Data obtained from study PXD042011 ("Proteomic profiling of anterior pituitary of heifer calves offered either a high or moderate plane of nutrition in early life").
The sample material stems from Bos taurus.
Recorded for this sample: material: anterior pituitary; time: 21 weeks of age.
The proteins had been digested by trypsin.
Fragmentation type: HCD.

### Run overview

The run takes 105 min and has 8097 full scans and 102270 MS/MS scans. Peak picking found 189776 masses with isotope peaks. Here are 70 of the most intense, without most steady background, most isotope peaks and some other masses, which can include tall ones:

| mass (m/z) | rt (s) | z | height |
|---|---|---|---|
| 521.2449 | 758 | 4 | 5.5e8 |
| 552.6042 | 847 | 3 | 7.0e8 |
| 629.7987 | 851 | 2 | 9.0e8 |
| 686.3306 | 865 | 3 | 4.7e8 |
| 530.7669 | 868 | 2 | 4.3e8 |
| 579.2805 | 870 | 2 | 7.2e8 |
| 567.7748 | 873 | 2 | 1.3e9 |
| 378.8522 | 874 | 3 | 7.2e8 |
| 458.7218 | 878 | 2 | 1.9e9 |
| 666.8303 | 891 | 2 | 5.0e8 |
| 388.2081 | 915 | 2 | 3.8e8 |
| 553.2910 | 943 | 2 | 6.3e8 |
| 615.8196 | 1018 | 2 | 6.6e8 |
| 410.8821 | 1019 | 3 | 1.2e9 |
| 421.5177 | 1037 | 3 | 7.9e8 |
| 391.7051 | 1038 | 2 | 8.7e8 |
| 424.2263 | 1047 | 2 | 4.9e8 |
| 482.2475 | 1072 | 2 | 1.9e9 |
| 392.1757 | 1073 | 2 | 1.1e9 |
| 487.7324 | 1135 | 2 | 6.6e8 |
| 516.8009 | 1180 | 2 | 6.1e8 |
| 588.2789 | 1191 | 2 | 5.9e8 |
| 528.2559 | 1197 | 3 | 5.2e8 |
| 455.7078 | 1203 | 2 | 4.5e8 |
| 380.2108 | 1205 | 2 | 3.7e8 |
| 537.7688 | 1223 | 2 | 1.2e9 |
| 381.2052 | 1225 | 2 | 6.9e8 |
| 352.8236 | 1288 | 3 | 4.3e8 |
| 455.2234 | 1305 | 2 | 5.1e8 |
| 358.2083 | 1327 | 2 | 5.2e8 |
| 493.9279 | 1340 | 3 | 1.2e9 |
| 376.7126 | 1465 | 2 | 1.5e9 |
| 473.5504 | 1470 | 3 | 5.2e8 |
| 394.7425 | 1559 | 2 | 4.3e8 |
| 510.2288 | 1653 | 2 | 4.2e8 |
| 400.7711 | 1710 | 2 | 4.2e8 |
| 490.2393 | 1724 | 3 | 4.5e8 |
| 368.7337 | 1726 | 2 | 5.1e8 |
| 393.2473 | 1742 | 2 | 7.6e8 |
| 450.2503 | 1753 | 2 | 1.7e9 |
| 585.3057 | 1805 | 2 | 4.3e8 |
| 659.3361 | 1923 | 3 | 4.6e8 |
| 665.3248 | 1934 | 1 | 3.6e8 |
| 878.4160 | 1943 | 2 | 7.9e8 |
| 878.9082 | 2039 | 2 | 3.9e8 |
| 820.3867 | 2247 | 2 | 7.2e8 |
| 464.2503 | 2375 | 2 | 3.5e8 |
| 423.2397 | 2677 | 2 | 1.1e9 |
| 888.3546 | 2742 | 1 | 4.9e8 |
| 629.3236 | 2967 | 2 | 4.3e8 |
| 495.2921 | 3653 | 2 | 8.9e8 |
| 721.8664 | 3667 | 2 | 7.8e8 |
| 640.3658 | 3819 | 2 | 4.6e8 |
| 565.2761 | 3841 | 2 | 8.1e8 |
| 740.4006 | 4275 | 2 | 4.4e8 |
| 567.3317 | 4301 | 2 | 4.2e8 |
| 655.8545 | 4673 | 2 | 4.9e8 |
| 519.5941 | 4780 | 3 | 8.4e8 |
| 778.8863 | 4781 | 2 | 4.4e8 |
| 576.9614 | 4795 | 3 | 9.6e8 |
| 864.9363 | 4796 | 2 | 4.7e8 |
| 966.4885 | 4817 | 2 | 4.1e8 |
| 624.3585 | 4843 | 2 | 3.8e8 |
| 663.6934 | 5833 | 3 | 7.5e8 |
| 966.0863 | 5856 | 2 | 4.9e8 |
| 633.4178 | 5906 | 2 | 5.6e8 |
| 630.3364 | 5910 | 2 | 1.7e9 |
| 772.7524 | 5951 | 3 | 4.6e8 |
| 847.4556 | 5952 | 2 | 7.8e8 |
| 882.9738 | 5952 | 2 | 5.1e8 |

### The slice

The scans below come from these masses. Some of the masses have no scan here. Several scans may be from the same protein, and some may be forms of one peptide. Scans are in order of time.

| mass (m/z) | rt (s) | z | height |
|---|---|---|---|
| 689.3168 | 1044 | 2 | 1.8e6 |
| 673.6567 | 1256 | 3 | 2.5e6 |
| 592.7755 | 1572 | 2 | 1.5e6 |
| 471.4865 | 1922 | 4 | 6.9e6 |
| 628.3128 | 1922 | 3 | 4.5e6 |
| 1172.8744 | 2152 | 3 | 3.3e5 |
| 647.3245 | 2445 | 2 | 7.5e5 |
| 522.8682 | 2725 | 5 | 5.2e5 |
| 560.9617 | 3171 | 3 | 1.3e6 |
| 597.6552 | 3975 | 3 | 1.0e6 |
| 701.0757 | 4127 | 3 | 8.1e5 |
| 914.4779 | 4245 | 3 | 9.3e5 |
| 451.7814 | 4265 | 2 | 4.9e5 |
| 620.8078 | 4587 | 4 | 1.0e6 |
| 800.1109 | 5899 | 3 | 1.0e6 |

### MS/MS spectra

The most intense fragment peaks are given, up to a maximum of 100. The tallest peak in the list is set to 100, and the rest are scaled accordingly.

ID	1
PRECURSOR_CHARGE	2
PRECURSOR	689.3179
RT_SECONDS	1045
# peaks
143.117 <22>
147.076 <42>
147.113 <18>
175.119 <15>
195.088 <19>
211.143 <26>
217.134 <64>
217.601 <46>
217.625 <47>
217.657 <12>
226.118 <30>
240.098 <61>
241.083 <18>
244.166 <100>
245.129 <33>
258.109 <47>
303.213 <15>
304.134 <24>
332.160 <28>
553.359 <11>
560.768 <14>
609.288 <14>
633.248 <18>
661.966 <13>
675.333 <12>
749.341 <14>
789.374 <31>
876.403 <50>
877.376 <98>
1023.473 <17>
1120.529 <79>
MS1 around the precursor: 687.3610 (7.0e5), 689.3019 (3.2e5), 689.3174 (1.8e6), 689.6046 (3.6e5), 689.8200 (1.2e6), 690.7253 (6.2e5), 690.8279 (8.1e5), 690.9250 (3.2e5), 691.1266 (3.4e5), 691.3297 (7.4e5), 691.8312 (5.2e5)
Peak assignments:
| m/z | ion |
|---|---|
| 147.113 | y1+ +K |
| 244.166 | y2+ +P |
| 675.333 | y6+ |
| 789.374 | y8+ +GG |
| 876.403 | y9+ +S |
| 1023.473 | y10+ +F |
| 1120.529 | y11+ +P |
| 560.768 | y11++ |
| 258.109 | b2+ +EQ |
| 240.098 | b2-H2O+ |
| 241.083 | b2-NH3+ |
| 217.134 | int PF-CO |
| 226.118 | int QP |
| 245.129 | int PF |
| 332.160 | int PFS |
Proposed peptide: EQPFSGGTSQDPK
Probability: 99%
Source protein: Thyroid hormone receptor associated protein 3 (THRAP3, A0A3Q1NI32)

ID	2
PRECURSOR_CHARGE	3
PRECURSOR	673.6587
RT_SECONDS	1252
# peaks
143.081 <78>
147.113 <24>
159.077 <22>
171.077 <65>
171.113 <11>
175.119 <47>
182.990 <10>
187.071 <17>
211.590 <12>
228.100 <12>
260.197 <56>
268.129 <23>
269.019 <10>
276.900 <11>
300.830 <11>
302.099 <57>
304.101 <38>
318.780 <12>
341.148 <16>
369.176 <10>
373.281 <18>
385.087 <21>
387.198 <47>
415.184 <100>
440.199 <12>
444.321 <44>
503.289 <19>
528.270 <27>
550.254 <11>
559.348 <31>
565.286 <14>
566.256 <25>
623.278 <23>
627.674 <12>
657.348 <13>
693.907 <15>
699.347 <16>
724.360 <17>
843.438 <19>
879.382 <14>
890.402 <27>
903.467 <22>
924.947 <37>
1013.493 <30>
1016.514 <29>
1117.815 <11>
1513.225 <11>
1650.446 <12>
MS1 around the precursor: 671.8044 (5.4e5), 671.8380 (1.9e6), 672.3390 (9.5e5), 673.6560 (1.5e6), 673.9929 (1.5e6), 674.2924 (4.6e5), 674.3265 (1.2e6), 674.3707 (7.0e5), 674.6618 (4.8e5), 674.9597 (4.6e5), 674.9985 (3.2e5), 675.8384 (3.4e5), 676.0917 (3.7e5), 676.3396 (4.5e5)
Peak assignments:
| m/z | ion |
|---|---|
| 175.119 | y1+ +R |
| 387.198 | y3+ +PD |
| 903.467 | y8+ |
| 1016.514 | y9+ +P[Oxidation] |
| 565.286 | y10++ +P[Oxidation] |
| 924.947 | y18++ |
| 171.077 | b2+ +GP[Oxidation] |
| 341.148 | b4+ +P[Oxidation]G |
| 566.256 | b6+ +PQ |
| 623.278 | b7+ +G |
| 890.402 | b10+ +PP[Oxidation]G |
| 143.081 | a2+ |
| 268.129 | int P[Oxidation]GP |
Proposed peptide: GP[Oxidation]P[Oxidation]GPQGPP[Oxidation]GP[Oxidation]P[Oxidation]GPSFKPDR
Probability: 35%
Source protein: Collagen type XVIII alpha 1 chain (COL18A1, F1N6W9), if the peptide is right

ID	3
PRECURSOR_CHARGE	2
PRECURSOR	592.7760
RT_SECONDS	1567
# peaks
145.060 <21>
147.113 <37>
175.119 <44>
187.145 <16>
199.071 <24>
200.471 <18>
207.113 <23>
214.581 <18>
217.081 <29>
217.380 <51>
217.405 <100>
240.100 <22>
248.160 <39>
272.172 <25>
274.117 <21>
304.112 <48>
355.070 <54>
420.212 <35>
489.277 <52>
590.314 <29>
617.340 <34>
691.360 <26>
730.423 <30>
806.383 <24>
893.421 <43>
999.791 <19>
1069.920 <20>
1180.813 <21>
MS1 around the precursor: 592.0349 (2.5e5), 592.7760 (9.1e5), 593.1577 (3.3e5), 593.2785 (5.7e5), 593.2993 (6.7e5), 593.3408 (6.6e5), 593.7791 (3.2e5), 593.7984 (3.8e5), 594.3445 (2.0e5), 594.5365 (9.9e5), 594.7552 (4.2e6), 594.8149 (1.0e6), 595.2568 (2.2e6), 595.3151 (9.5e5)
Peak assignments:
| m/z | ion |
|---|---|
| 147.113 | y1+ +K |
| 248.160 | y2+ +T |
| 420.212 | y4+ +GD |
| 590.314 | y6+ +GL |
| 691.360 | y7+ +T |
| 806.383 | y8+ +D |
| 893.421 | y9+ +S |
| 145.060 | b2+ +GS |
| 274.117 | b3-H2O+ |
| 304.112 | int SDT |
Proposed peptide: GSFSDTGLGDTK
Probability: 99%
Source protein: Thyroid hormone receptor associated protein 3 (THRAP3, A0A3Q1NI32)

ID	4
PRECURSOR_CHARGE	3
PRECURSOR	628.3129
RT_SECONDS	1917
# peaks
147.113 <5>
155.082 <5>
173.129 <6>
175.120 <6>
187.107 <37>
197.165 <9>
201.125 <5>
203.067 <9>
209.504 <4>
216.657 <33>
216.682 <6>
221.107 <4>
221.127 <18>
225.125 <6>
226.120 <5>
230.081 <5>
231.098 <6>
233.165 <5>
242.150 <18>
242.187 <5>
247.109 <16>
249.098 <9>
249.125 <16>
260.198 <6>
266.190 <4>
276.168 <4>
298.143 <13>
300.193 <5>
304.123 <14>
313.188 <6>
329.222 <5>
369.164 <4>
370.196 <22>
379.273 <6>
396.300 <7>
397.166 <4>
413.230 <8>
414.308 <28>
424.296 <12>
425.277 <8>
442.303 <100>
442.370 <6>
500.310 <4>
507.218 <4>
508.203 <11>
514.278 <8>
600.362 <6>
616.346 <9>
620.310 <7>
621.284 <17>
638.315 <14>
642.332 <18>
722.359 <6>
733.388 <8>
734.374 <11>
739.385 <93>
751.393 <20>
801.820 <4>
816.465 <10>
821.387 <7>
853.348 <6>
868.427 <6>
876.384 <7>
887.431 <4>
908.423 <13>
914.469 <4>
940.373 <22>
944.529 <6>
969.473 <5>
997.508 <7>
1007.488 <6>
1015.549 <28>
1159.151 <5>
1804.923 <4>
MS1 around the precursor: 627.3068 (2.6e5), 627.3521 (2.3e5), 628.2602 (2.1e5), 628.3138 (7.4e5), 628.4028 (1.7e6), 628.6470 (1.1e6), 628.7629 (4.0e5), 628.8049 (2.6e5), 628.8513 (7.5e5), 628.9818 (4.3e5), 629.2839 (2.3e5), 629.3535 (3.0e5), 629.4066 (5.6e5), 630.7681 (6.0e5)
Peak assignments:
| m/z | ion |
|---|---|
| 175.120 | y1+ +R |
| 276.168 | y2+ +T |
| 413.230 | y3+ +H |
| 514.278 | y4+ +T |
| 642.332 | y6+ +GA |
| 739.385 | y7+ +P |
| 370.196 | y7++ |
| 868.427 | y8+ +E |
| 969.473 | y9+ +T |
| 397.166 | b3+ +QHM |
| 638.315 | b5+ +QL |
| 751.393 | b6+ +L |
| 914.469 | b7+ +Y |
| 249.125 | y4-NH3++ |
| 722.359 | y7-NH3+ |
| 249.098 | b2-NH3+ |
| 507.218 | b4-H2O+ |
| 508.203 | b4-NH3+ |
| 621.284 | b5-NH3+ |
| 733.388 | b6-H2O+ |
| 734.374 | b6-NH3+ |
| 997.508 | b8-H2O+ |
| 226.120 | int PGA |
Proposed peptide: QHMQLLYTEPGATHTR
Probability: 99%
Source protein: Collagen type XVIII alpha 1 chain (COL18A1, F1N6W9)

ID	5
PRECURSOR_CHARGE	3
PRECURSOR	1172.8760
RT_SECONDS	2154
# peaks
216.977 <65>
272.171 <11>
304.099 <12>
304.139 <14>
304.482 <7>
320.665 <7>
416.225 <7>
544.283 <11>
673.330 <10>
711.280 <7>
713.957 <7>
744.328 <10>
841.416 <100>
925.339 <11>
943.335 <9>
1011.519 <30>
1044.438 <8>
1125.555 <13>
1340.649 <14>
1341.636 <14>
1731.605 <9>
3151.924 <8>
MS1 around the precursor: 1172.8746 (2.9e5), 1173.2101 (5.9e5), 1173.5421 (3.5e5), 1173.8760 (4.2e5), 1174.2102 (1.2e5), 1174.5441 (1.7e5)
Peak assignments:
| m/z | ion |
|---|---|
| 272.171 | y2+ +PR |
| 416.225 | y4+ +GS |
| 544.283 | y5+ +Q |
| 673.330 | y6+ +E |
| 841.416 | y8+ +PA |
| 1011.519 | y10+ +GL |
| 1125.555 | y11+ +N |
| 1340.649 | y13+ +SQ |
Proposed peptide: VSEETESQQQWDTSKGEQVSQNGLPAEQGSPR
Probability: 90%
Source protein: Spectrin beta chain (SPTBN1, A0A3Q1MXU7)

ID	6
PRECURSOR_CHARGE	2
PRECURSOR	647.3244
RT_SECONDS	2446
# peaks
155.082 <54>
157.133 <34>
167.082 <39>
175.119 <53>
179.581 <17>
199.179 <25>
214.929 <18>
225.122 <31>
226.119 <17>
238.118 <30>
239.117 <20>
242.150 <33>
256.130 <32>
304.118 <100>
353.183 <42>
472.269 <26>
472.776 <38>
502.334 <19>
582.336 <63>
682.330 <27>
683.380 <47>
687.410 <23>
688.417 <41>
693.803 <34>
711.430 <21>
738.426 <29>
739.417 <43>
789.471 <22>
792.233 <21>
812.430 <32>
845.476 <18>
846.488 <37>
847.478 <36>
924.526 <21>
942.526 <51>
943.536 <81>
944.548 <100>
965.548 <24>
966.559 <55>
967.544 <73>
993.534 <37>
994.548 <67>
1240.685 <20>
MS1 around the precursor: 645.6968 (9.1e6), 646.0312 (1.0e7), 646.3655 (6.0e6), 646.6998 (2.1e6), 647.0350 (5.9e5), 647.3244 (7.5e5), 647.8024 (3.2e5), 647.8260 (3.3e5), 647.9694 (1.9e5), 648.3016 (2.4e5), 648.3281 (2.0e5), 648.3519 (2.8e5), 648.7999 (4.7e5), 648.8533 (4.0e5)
Peak assignments:
| m/z | ion |
|---|---|
| 175.119 | y1+ +R |
| 582.336 | y6+ |
| 683.380 | y7+ +T |
| 812.430 | y8+ +E |
| 225.122 | b2+ +[Gln->pyro-Glu]-QL |
| 353.183 | b3+ +Q |
Proposed peptide: [Gln->pyro-Glu]-QLQEETPVGGPR
Probability: 99%
Source protein: NADH dehydrogenase [ubiquinone] 1 beta subcomplex subunit 9 (NDUFB9, Q02369)

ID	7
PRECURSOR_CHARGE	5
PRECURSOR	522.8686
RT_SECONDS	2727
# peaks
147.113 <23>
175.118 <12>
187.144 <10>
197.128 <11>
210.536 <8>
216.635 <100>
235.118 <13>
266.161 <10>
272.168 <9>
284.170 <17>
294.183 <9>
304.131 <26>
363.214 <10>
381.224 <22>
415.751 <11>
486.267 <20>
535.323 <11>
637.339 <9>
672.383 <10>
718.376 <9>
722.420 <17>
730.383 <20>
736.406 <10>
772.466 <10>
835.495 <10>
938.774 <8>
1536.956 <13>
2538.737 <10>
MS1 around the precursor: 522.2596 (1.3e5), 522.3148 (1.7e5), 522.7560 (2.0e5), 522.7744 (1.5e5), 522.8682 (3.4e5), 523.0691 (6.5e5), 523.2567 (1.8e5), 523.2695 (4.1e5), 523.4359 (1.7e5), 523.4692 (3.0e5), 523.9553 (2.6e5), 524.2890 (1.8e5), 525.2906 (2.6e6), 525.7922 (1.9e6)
Peak assignments:
| m/z | ion |
|---|---|
| 147.113 | y1+ +K |
| 284.170 | y2+ +H |
| 381.224 | y3+ +P |
| 672.383 | y5+ +KY |
| 486.267 | b4+ |
| 730.383 | b6+ +PF |
| 266.161 | y2-H2O+ |
| 363.214 | y3-H2O+ |
Proposed peptide: DRTLPFHSVIYHEDDIKYPHK
Probability: 90%
Source protein: Disintegrin and metalloproteinase domain-containing protein 10 (ADAM10, Q10741)

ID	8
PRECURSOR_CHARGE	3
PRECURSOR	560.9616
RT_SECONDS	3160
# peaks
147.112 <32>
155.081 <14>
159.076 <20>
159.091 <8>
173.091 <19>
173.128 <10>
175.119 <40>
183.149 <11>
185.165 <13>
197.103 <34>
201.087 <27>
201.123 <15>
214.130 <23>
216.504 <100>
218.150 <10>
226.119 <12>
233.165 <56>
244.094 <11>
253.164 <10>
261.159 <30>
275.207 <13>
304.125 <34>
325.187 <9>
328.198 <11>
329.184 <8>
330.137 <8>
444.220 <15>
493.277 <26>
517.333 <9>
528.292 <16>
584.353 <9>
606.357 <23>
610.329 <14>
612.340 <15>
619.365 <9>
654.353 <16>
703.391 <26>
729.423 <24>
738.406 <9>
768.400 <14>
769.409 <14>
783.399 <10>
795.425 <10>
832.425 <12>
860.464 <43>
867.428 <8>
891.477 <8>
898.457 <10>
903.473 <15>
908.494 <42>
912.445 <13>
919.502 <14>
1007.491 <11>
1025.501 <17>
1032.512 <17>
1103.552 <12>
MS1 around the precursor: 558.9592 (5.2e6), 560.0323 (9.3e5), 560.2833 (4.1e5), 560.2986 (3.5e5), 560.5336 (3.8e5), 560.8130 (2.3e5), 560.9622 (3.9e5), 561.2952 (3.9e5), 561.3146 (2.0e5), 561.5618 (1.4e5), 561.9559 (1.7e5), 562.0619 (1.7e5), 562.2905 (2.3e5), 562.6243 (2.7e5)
Peak assignments:
| m/z | ion |
|---|---|
| 147.112 | y1+ +K |
| 218.150 | y2+ +A |
| 493.277 | y4+ +FQ |
| 606.357 | y5+ +L |
| 769.409 | y6+ +Y |
| 898.457 | y7+ +E |
| 612.340 | b5+ |
| 783.399 | b7+ +GN |
| 912.445 | b8+ +E |
| 201.123 | y2-NH3+ |
| 329.184 | y3-NH3+ |
| 253.164 | b2-NH3+ |
Proposed peptide: LRLNDGNEYLFQAK
Probability: 99%
Source protein: Spectrin beta chain (SPTBN1, A0A3Q1MXU7)

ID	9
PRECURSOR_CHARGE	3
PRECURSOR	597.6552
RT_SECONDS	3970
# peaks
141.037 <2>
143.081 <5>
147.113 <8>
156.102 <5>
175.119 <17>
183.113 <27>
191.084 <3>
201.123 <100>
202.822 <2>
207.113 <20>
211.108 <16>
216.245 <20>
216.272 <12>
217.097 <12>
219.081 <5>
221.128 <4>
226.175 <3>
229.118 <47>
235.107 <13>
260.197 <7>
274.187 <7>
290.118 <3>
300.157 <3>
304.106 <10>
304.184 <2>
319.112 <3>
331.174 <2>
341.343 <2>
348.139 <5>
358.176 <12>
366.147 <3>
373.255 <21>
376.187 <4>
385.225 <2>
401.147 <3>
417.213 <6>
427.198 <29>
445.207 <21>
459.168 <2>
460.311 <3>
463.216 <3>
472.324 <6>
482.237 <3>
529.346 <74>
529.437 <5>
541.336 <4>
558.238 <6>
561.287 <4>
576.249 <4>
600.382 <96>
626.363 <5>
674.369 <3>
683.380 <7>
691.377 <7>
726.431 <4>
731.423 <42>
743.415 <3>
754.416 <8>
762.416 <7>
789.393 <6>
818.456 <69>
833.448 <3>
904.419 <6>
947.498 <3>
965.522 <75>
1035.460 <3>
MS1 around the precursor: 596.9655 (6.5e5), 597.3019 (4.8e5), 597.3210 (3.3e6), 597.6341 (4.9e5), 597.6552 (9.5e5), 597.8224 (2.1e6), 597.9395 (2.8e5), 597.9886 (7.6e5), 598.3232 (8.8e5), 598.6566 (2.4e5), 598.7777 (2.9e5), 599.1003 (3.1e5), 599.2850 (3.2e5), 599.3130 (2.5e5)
Peak assignments:
| m/z | ion |
|---|---|
| 147.113 | y1+ +K |
| 260.197 | y2+ +L |
| 460.311 | y4+ +SL |
| 691.377 | y6+ +C[Carbamidomethyl]A |
| 762.416 | y7+ +A |
| 833.448 | y8+ +A |
| 947.498 | y9+ +N |
| 541.336 | b5+ |
| 743.415 | b7+ +MA |
Proposed peptide: KLALDMATNAAC[Carbamidomethyl]ASLLK
Probability: 90%
Source protein: Osteoclast-stimulating factor 1 (OSTF1, Q8MJ50)

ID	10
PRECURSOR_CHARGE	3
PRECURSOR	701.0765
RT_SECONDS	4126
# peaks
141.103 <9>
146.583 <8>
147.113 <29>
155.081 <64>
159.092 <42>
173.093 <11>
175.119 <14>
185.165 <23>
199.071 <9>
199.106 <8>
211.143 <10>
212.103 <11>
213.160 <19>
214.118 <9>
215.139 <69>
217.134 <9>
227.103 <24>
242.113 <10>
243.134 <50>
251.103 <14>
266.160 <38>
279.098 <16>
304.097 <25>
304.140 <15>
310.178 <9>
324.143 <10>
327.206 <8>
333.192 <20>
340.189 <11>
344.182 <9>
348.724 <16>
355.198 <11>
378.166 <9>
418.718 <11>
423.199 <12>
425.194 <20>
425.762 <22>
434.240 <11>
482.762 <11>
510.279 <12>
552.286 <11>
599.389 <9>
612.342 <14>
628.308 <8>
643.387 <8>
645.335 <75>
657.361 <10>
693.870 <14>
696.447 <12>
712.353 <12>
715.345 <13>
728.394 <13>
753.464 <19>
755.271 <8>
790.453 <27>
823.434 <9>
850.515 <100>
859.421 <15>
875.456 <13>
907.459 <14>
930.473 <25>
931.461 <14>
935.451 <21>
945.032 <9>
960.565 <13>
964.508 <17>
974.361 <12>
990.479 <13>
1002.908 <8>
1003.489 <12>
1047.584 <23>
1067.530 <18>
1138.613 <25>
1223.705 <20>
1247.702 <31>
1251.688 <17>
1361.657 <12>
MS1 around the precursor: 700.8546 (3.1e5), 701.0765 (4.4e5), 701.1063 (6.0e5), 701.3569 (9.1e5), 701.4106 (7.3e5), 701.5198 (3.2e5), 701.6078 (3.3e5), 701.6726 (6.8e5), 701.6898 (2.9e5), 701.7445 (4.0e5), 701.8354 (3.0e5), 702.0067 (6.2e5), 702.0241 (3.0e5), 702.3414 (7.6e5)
Peak assignments:
| m/z | ion |
|---|---|
| 175.119 | y1+ +R |
| 599.389 | y5+ |
| 696.447 | y6+ +P |
| 348.724 | y6++ |
| 753.464 | y7+ +G |
| 850.515 | y8+ +P |
| 425.762 | y8++ |
| 945.032 | y19++ |
| 213.160 | b2+ +VL |
| 1138.613 | b12+ |
| 185.165 | a2+ |
Proposed peptide: VLLTRPGEGGTGLPGPPLITR
Probability: 90%
Source protein: Receptor-type tyrosine-protein phosphatase kappa (PTPRK, A0AAA9RT25)

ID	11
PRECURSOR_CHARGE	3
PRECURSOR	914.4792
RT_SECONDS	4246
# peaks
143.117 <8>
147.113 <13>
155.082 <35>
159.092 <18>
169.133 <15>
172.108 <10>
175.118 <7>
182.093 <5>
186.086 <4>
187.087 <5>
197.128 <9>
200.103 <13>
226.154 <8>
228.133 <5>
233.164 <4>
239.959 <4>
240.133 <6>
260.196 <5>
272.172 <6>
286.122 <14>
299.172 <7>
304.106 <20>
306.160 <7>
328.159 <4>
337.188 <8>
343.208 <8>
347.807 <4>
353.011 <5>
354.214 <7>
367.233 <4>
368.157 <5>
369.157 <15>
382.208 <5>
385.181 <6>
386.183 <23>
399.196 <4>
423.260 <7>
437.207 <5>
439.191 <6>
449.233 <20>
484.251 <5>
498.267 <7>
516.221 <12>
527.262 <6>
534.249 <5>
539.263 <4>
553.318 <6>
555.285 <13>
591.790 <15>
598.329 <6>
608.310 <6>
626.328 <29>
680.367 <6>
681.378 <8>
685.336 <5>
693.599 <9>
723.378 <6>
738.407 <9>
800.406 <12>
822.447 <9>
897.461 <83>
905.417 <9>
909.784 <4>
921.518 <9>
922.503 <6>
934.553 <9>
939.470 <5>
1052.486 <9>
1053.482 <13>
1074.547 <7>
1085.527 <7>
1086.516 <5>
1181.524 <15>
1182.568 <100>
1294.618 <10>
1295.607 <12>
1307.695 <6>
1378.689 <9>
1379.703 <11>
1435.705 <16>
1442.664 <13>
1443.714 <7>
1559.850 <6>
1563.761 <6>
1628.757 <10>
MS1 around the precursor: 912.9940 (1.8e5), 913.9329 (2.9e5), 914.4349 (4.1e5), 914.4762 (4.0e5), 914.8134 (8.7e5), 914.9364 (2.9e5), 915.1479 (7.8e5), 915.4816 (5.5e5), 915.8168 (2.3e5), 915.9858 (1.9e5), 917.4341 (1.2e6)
Peak assignments:
| m/z | ion |
|---|---|
| 175.118 | y1+ +R |
| 272.172 | y2+ +P |
| 343.208 | y3+ +A |
| 172.108 | y3++ |
| 800.406 | y7+ |
| 897.461 | y8+ +P |
| 449.233 | y8++ |
| 1085.527 | y10+ +GM |
| 1182.568 | y11+ +P |
| 591.790 | y11++ |
| 1378.689 | y13+ +PV |
| 1435.705 | y14+ +G |
| 1563.761 | y15+ +Q |
| 299.172 | b3+ +AVQ |
| 484.251 | b6+ +GGA |
| 555.285 | b7+ +A |
| 626.328 | b8+ +A |
| 723.378 | b9+ +P |
| 822.447 | b10+ +V |
| 921.518 | b11+ +V |
| 1559.850 | b18+ |
| 685.336 | y6-H2O+ |
| 608.310 | b8-H2O+ |
| 143.117 | a2+ |
| 598.329 | a8+ |
| 155.082 | int GP |
| 169.133 | int PV-CO |
| 186.086 | int QG |
| 197.128 | int PV |
| 228.133 | int VQ |
| 240.133 | int AAP |
| 286.122 | int PGM |
| 367.233 | int APVV |
| 382.208 | int VQGP |
| 1379.703 | y13+ 13C |
Proposed peptide: AVQGGAAAPVVGTVQGPVPGMPPMTQAPR
Probability: 99%
Source protein: U1 small nuclear ribonucleoprotein A (SNRPA, Q2KIR1)
Apparently also in the isolation window: QAWFIENEEQEYIK, charge 2, m/z 913.93; its peaks: y1+ 147.113, b2+ 200.103, y2+ 260.196, b3+ 386.183, y3+ 423.260, y8+ 1052.486, y9+ 1181.524, y10+ 1294.618

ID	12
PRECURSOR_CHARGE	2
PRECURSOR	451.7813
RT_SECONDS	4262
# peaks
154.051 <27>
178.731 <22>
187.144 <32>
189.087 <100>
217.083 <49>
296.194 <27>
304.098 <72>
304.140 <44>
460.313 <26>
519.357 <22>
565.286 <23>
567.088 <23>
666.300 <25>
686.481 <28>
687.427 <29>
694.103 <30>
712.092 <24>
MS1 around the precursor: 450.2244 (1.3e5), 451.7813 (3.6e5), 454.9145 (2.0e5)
Peak assignments:
| m/z | ion |
|---|---|
| 460.313 | y4+ |
| 686.481 | y6+ +LL |
| 217.083 | b2+ +SE |
| 189.087 | a2+ |
Proposed peptide: SELLSLLK
Probability: 90%
Source protein: Ras association domain family member 4 (RASSF4, A0A3Q1LR92)

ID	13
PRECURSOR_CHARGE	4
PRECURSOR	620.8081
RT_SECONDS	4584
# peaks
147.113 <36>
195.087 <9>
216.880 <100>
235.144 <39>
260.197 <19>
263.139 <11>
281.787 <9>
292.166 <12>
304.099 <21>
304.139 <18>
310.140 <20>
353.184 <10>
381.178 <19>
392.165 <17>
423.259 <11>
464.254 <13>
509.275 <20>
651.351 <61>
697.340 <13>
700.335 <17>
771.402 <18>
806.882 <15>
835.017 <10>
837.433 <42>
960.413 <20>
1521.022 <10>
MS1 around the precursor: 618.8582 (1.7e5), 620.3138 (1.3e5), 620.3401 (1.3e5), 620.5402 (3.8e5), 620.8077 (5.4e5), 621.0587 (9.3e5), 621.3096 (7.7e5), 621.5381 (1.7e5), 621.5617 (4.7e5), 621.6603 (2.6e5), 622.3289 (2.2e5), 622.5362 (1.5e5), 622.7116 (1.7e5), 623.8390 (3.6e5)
Peak assignments:
| m/z | ion |
|---|---|
| 147.113 | y1+ +K |
| 260.197 | y2+ +L |
| 423.259 | y3+ +Y |
| 651.351 | y5+ +PM |
| 837.433 | y6+ +W |
| 806.882 | y13++ |
| 263.139 | b2+ +VY |
| 771.402 | b7+ |
| 235.144 | a2+ |
| 195.087 | int GH |
| 292.166 | int YK |
| 310.140 | int PPD |
| 381.178 | int PPDA |
| 392.165 | int PMY |
Proposed peptide: VYKPPDAPGYFDGHVWPMYLK
Probability: 90%
Source protein: Nicotinamide riboside kinase 1 (NMRK1, A0AAA9SID2)

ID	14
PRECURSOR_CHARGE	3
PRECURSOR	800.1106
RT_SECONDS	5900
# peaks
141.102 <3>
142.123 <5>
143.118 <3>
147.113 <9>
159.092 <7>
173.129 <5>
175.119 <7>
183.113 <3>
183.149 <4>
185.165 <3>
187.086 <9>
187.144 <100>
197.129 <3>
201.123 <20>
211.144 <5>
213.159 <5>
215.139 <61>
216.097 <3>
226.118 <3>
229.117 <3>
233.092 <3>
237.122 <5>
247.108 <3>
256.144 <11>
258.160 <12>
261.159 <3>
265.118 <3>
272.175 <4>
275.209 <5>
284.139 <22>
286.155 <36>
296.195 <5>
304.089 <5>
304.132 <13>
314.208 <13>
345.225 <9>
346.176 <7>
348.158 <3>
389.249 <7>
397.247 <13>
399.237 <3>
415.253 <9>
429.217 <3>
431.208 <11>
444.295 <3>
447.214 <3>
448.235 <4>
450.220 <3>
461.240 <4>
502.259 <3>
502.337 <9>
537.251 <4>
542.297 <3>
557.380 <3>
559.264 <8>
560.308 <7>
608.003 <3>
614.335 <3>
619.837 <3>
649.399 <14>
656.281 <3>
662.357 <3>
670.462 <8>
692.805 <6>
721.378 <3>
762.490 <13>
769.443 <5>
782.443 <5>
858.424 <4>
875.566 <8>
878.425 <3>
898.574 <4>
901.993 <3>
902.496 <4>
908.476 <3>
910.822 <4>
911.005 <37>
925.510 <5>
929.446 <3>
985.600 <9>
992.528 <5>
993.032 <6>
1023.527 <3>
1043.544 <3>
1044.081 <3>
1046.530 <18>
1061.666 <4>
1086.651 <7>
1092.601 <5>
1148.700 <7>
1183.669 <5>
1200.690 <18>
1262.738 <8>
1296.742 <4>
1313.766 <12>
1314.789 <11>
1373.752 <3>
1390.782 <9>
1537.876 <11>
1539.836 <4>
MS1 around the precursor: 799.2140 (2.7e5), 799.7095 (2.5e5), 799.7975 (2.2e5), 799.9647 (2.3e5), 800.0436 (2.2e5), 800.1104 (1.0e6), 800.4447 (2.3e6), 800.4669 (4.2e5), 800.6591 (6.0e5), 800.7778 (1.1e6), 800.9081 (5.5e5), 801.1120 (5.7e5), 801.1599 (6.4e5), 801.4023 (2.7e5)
Peak assignments:
| m/z | ion |
|---|---|
| 147.113 | y1+ +K |
| 275.209 | y2+ +K |
| 389.249 | y3+ +N |
| 502.337 | y4+ +L |
| 649.399 | y5+ +F |
| 762.490 | y6+ +L |
| 875.566 | y7+ +I |
| 1061.666 | y9+ +SV |
| 1148.700 | y10+ +S |
| 1262.738 | y11+ +N |
| 1390.782 | y12+ +Q |
| 1537.876 | y13+ +F |
| 769.443 | y13++ |
| 911.005 | y15++ +PW |
| 992.528 | y16++ +Y |
| 1092.601 | y18++ +VT |
| 215.139 | b2+ +TI |
| 314.208 | b3+ +V |
| 415.253 | b4+ +T |
| 1373.752 | y12-NH3+ |
| 901.993 | y15-H2O++ |
| 902.496 | y15-NH3++ |
| 197.129 | b2-H2O+ |
| 296.195 | b3-H2O+ |
| 397.247 | b4-H2O+ |
| 560.308 | b5-H2O+ |
| 187.144 | a2+ |
| 173.129 | int VT-CO |
| 183.113 | int VT-H2O |
| 185.165 | int IV-CO |
| 201.123 | int VT |
| 213.159 | int IV |
| 237.122 | int TY-CO |
| 247.108 | int TY-H2O |
| 256.144 | int PW-CO |
| 261.159 | int LF |
| 265.118 | int TY |
| 284.139 | int PW |
| 431.208 | int PWF |
| 461.240 | int VTYP |
| 559.264 | int PWFQ |
| 159.092 | imm W |
| 993.032 | y16++ 13C |
Proposed peptide: TIVTYPWFQNSSVILFLNKK
Probability: 99%
Source protein: Guanine nucleotide-binding protein subunit alpha-11 (GNA11, P38409)
Apparently also in the isolation window: VWINTSDIILVGLR, charge 2, m/z 799.97; its peaks: y1+ 175.119, b2+ 286.155, y3+ 345.225, b3+ 399.237, y4+ 444.295, y5+ 557.380, y6+ 670.462, y8+ 898.574, y9+ 985.600, y10+ 1086.651, y11+ 1200.690

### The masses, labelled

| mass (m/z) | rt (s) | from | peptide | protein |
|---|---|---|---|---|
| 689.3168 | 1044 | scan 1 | EQPFSGGTSQDPK | THRAP3 |
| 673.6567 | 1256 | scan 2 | GP[Oxidation]P[Oxidation]GPQGPP[Oxidation]GP[Oxidation]P[Oxidation]GPSFKPDR (only a guess) | COL18A1, if the peptide is right |
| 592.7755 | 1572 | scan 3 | GSFSDTGLGDTK | THRAP3 |
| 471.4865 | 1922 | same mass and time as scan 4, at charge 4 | QHMQLLYTEPGATHTR | COL18A1 |
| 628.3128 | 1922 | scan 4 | QHMQLLYTEPGATHTR | COL18A1 |
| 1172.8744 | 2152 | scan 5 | VSEETESQQQWDTSKGEQVSQNGLPAEQGSPR | SPTBN1 |
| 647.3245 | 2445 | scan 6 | [Gln->pyro-Glu]-QLQEETPVGGPR | NDUFB9 |
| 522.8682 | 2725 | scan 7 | DRTLPFHSVIYHEDDIKYPHK | ADAM10 |
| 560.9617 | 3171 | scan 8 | LRLNDGNEYLFQAK | SPTBN1 |
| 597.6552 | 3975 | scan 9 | KLALDMATNAAC[Carbamidomethyl]ASLLK | OSTF1 |
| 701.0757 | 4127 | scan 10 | VLLTRPGEGGTGLPGPPLITR | PTPRK |
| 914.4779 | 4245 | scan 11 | AVQGGAAAPVVGTVQGPVPGMPPMTQAPR | SNRPA |
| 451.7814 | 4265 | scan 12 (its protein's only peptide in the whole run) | SELLSLLK | RASSF4 (rests on one peptide) |
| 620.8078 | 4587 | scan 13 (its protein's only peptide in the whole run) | VYKPPDAPGYFDGHVWPMYLK | NMRK1 (rests on one peptide) |
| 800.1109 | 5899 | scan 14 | TIVTYPWFQNSSVILFLNKK | GNA11 |

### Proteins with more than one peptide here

- Scans 1 and 3: 2 peptides of Thyroid hormone receptor associated protein 3 (THRAP3, A0A3Q1NI32). These scans cover residues 203-215 and 377-388 of its 958 residues.
- Scans 5 and 8: 2 peptides of Spectrin beta chain (SPTBN1, A0A3Q1MXU7). These scans cover residues 2108-2139 and 2276-2289 of its 2363 residues.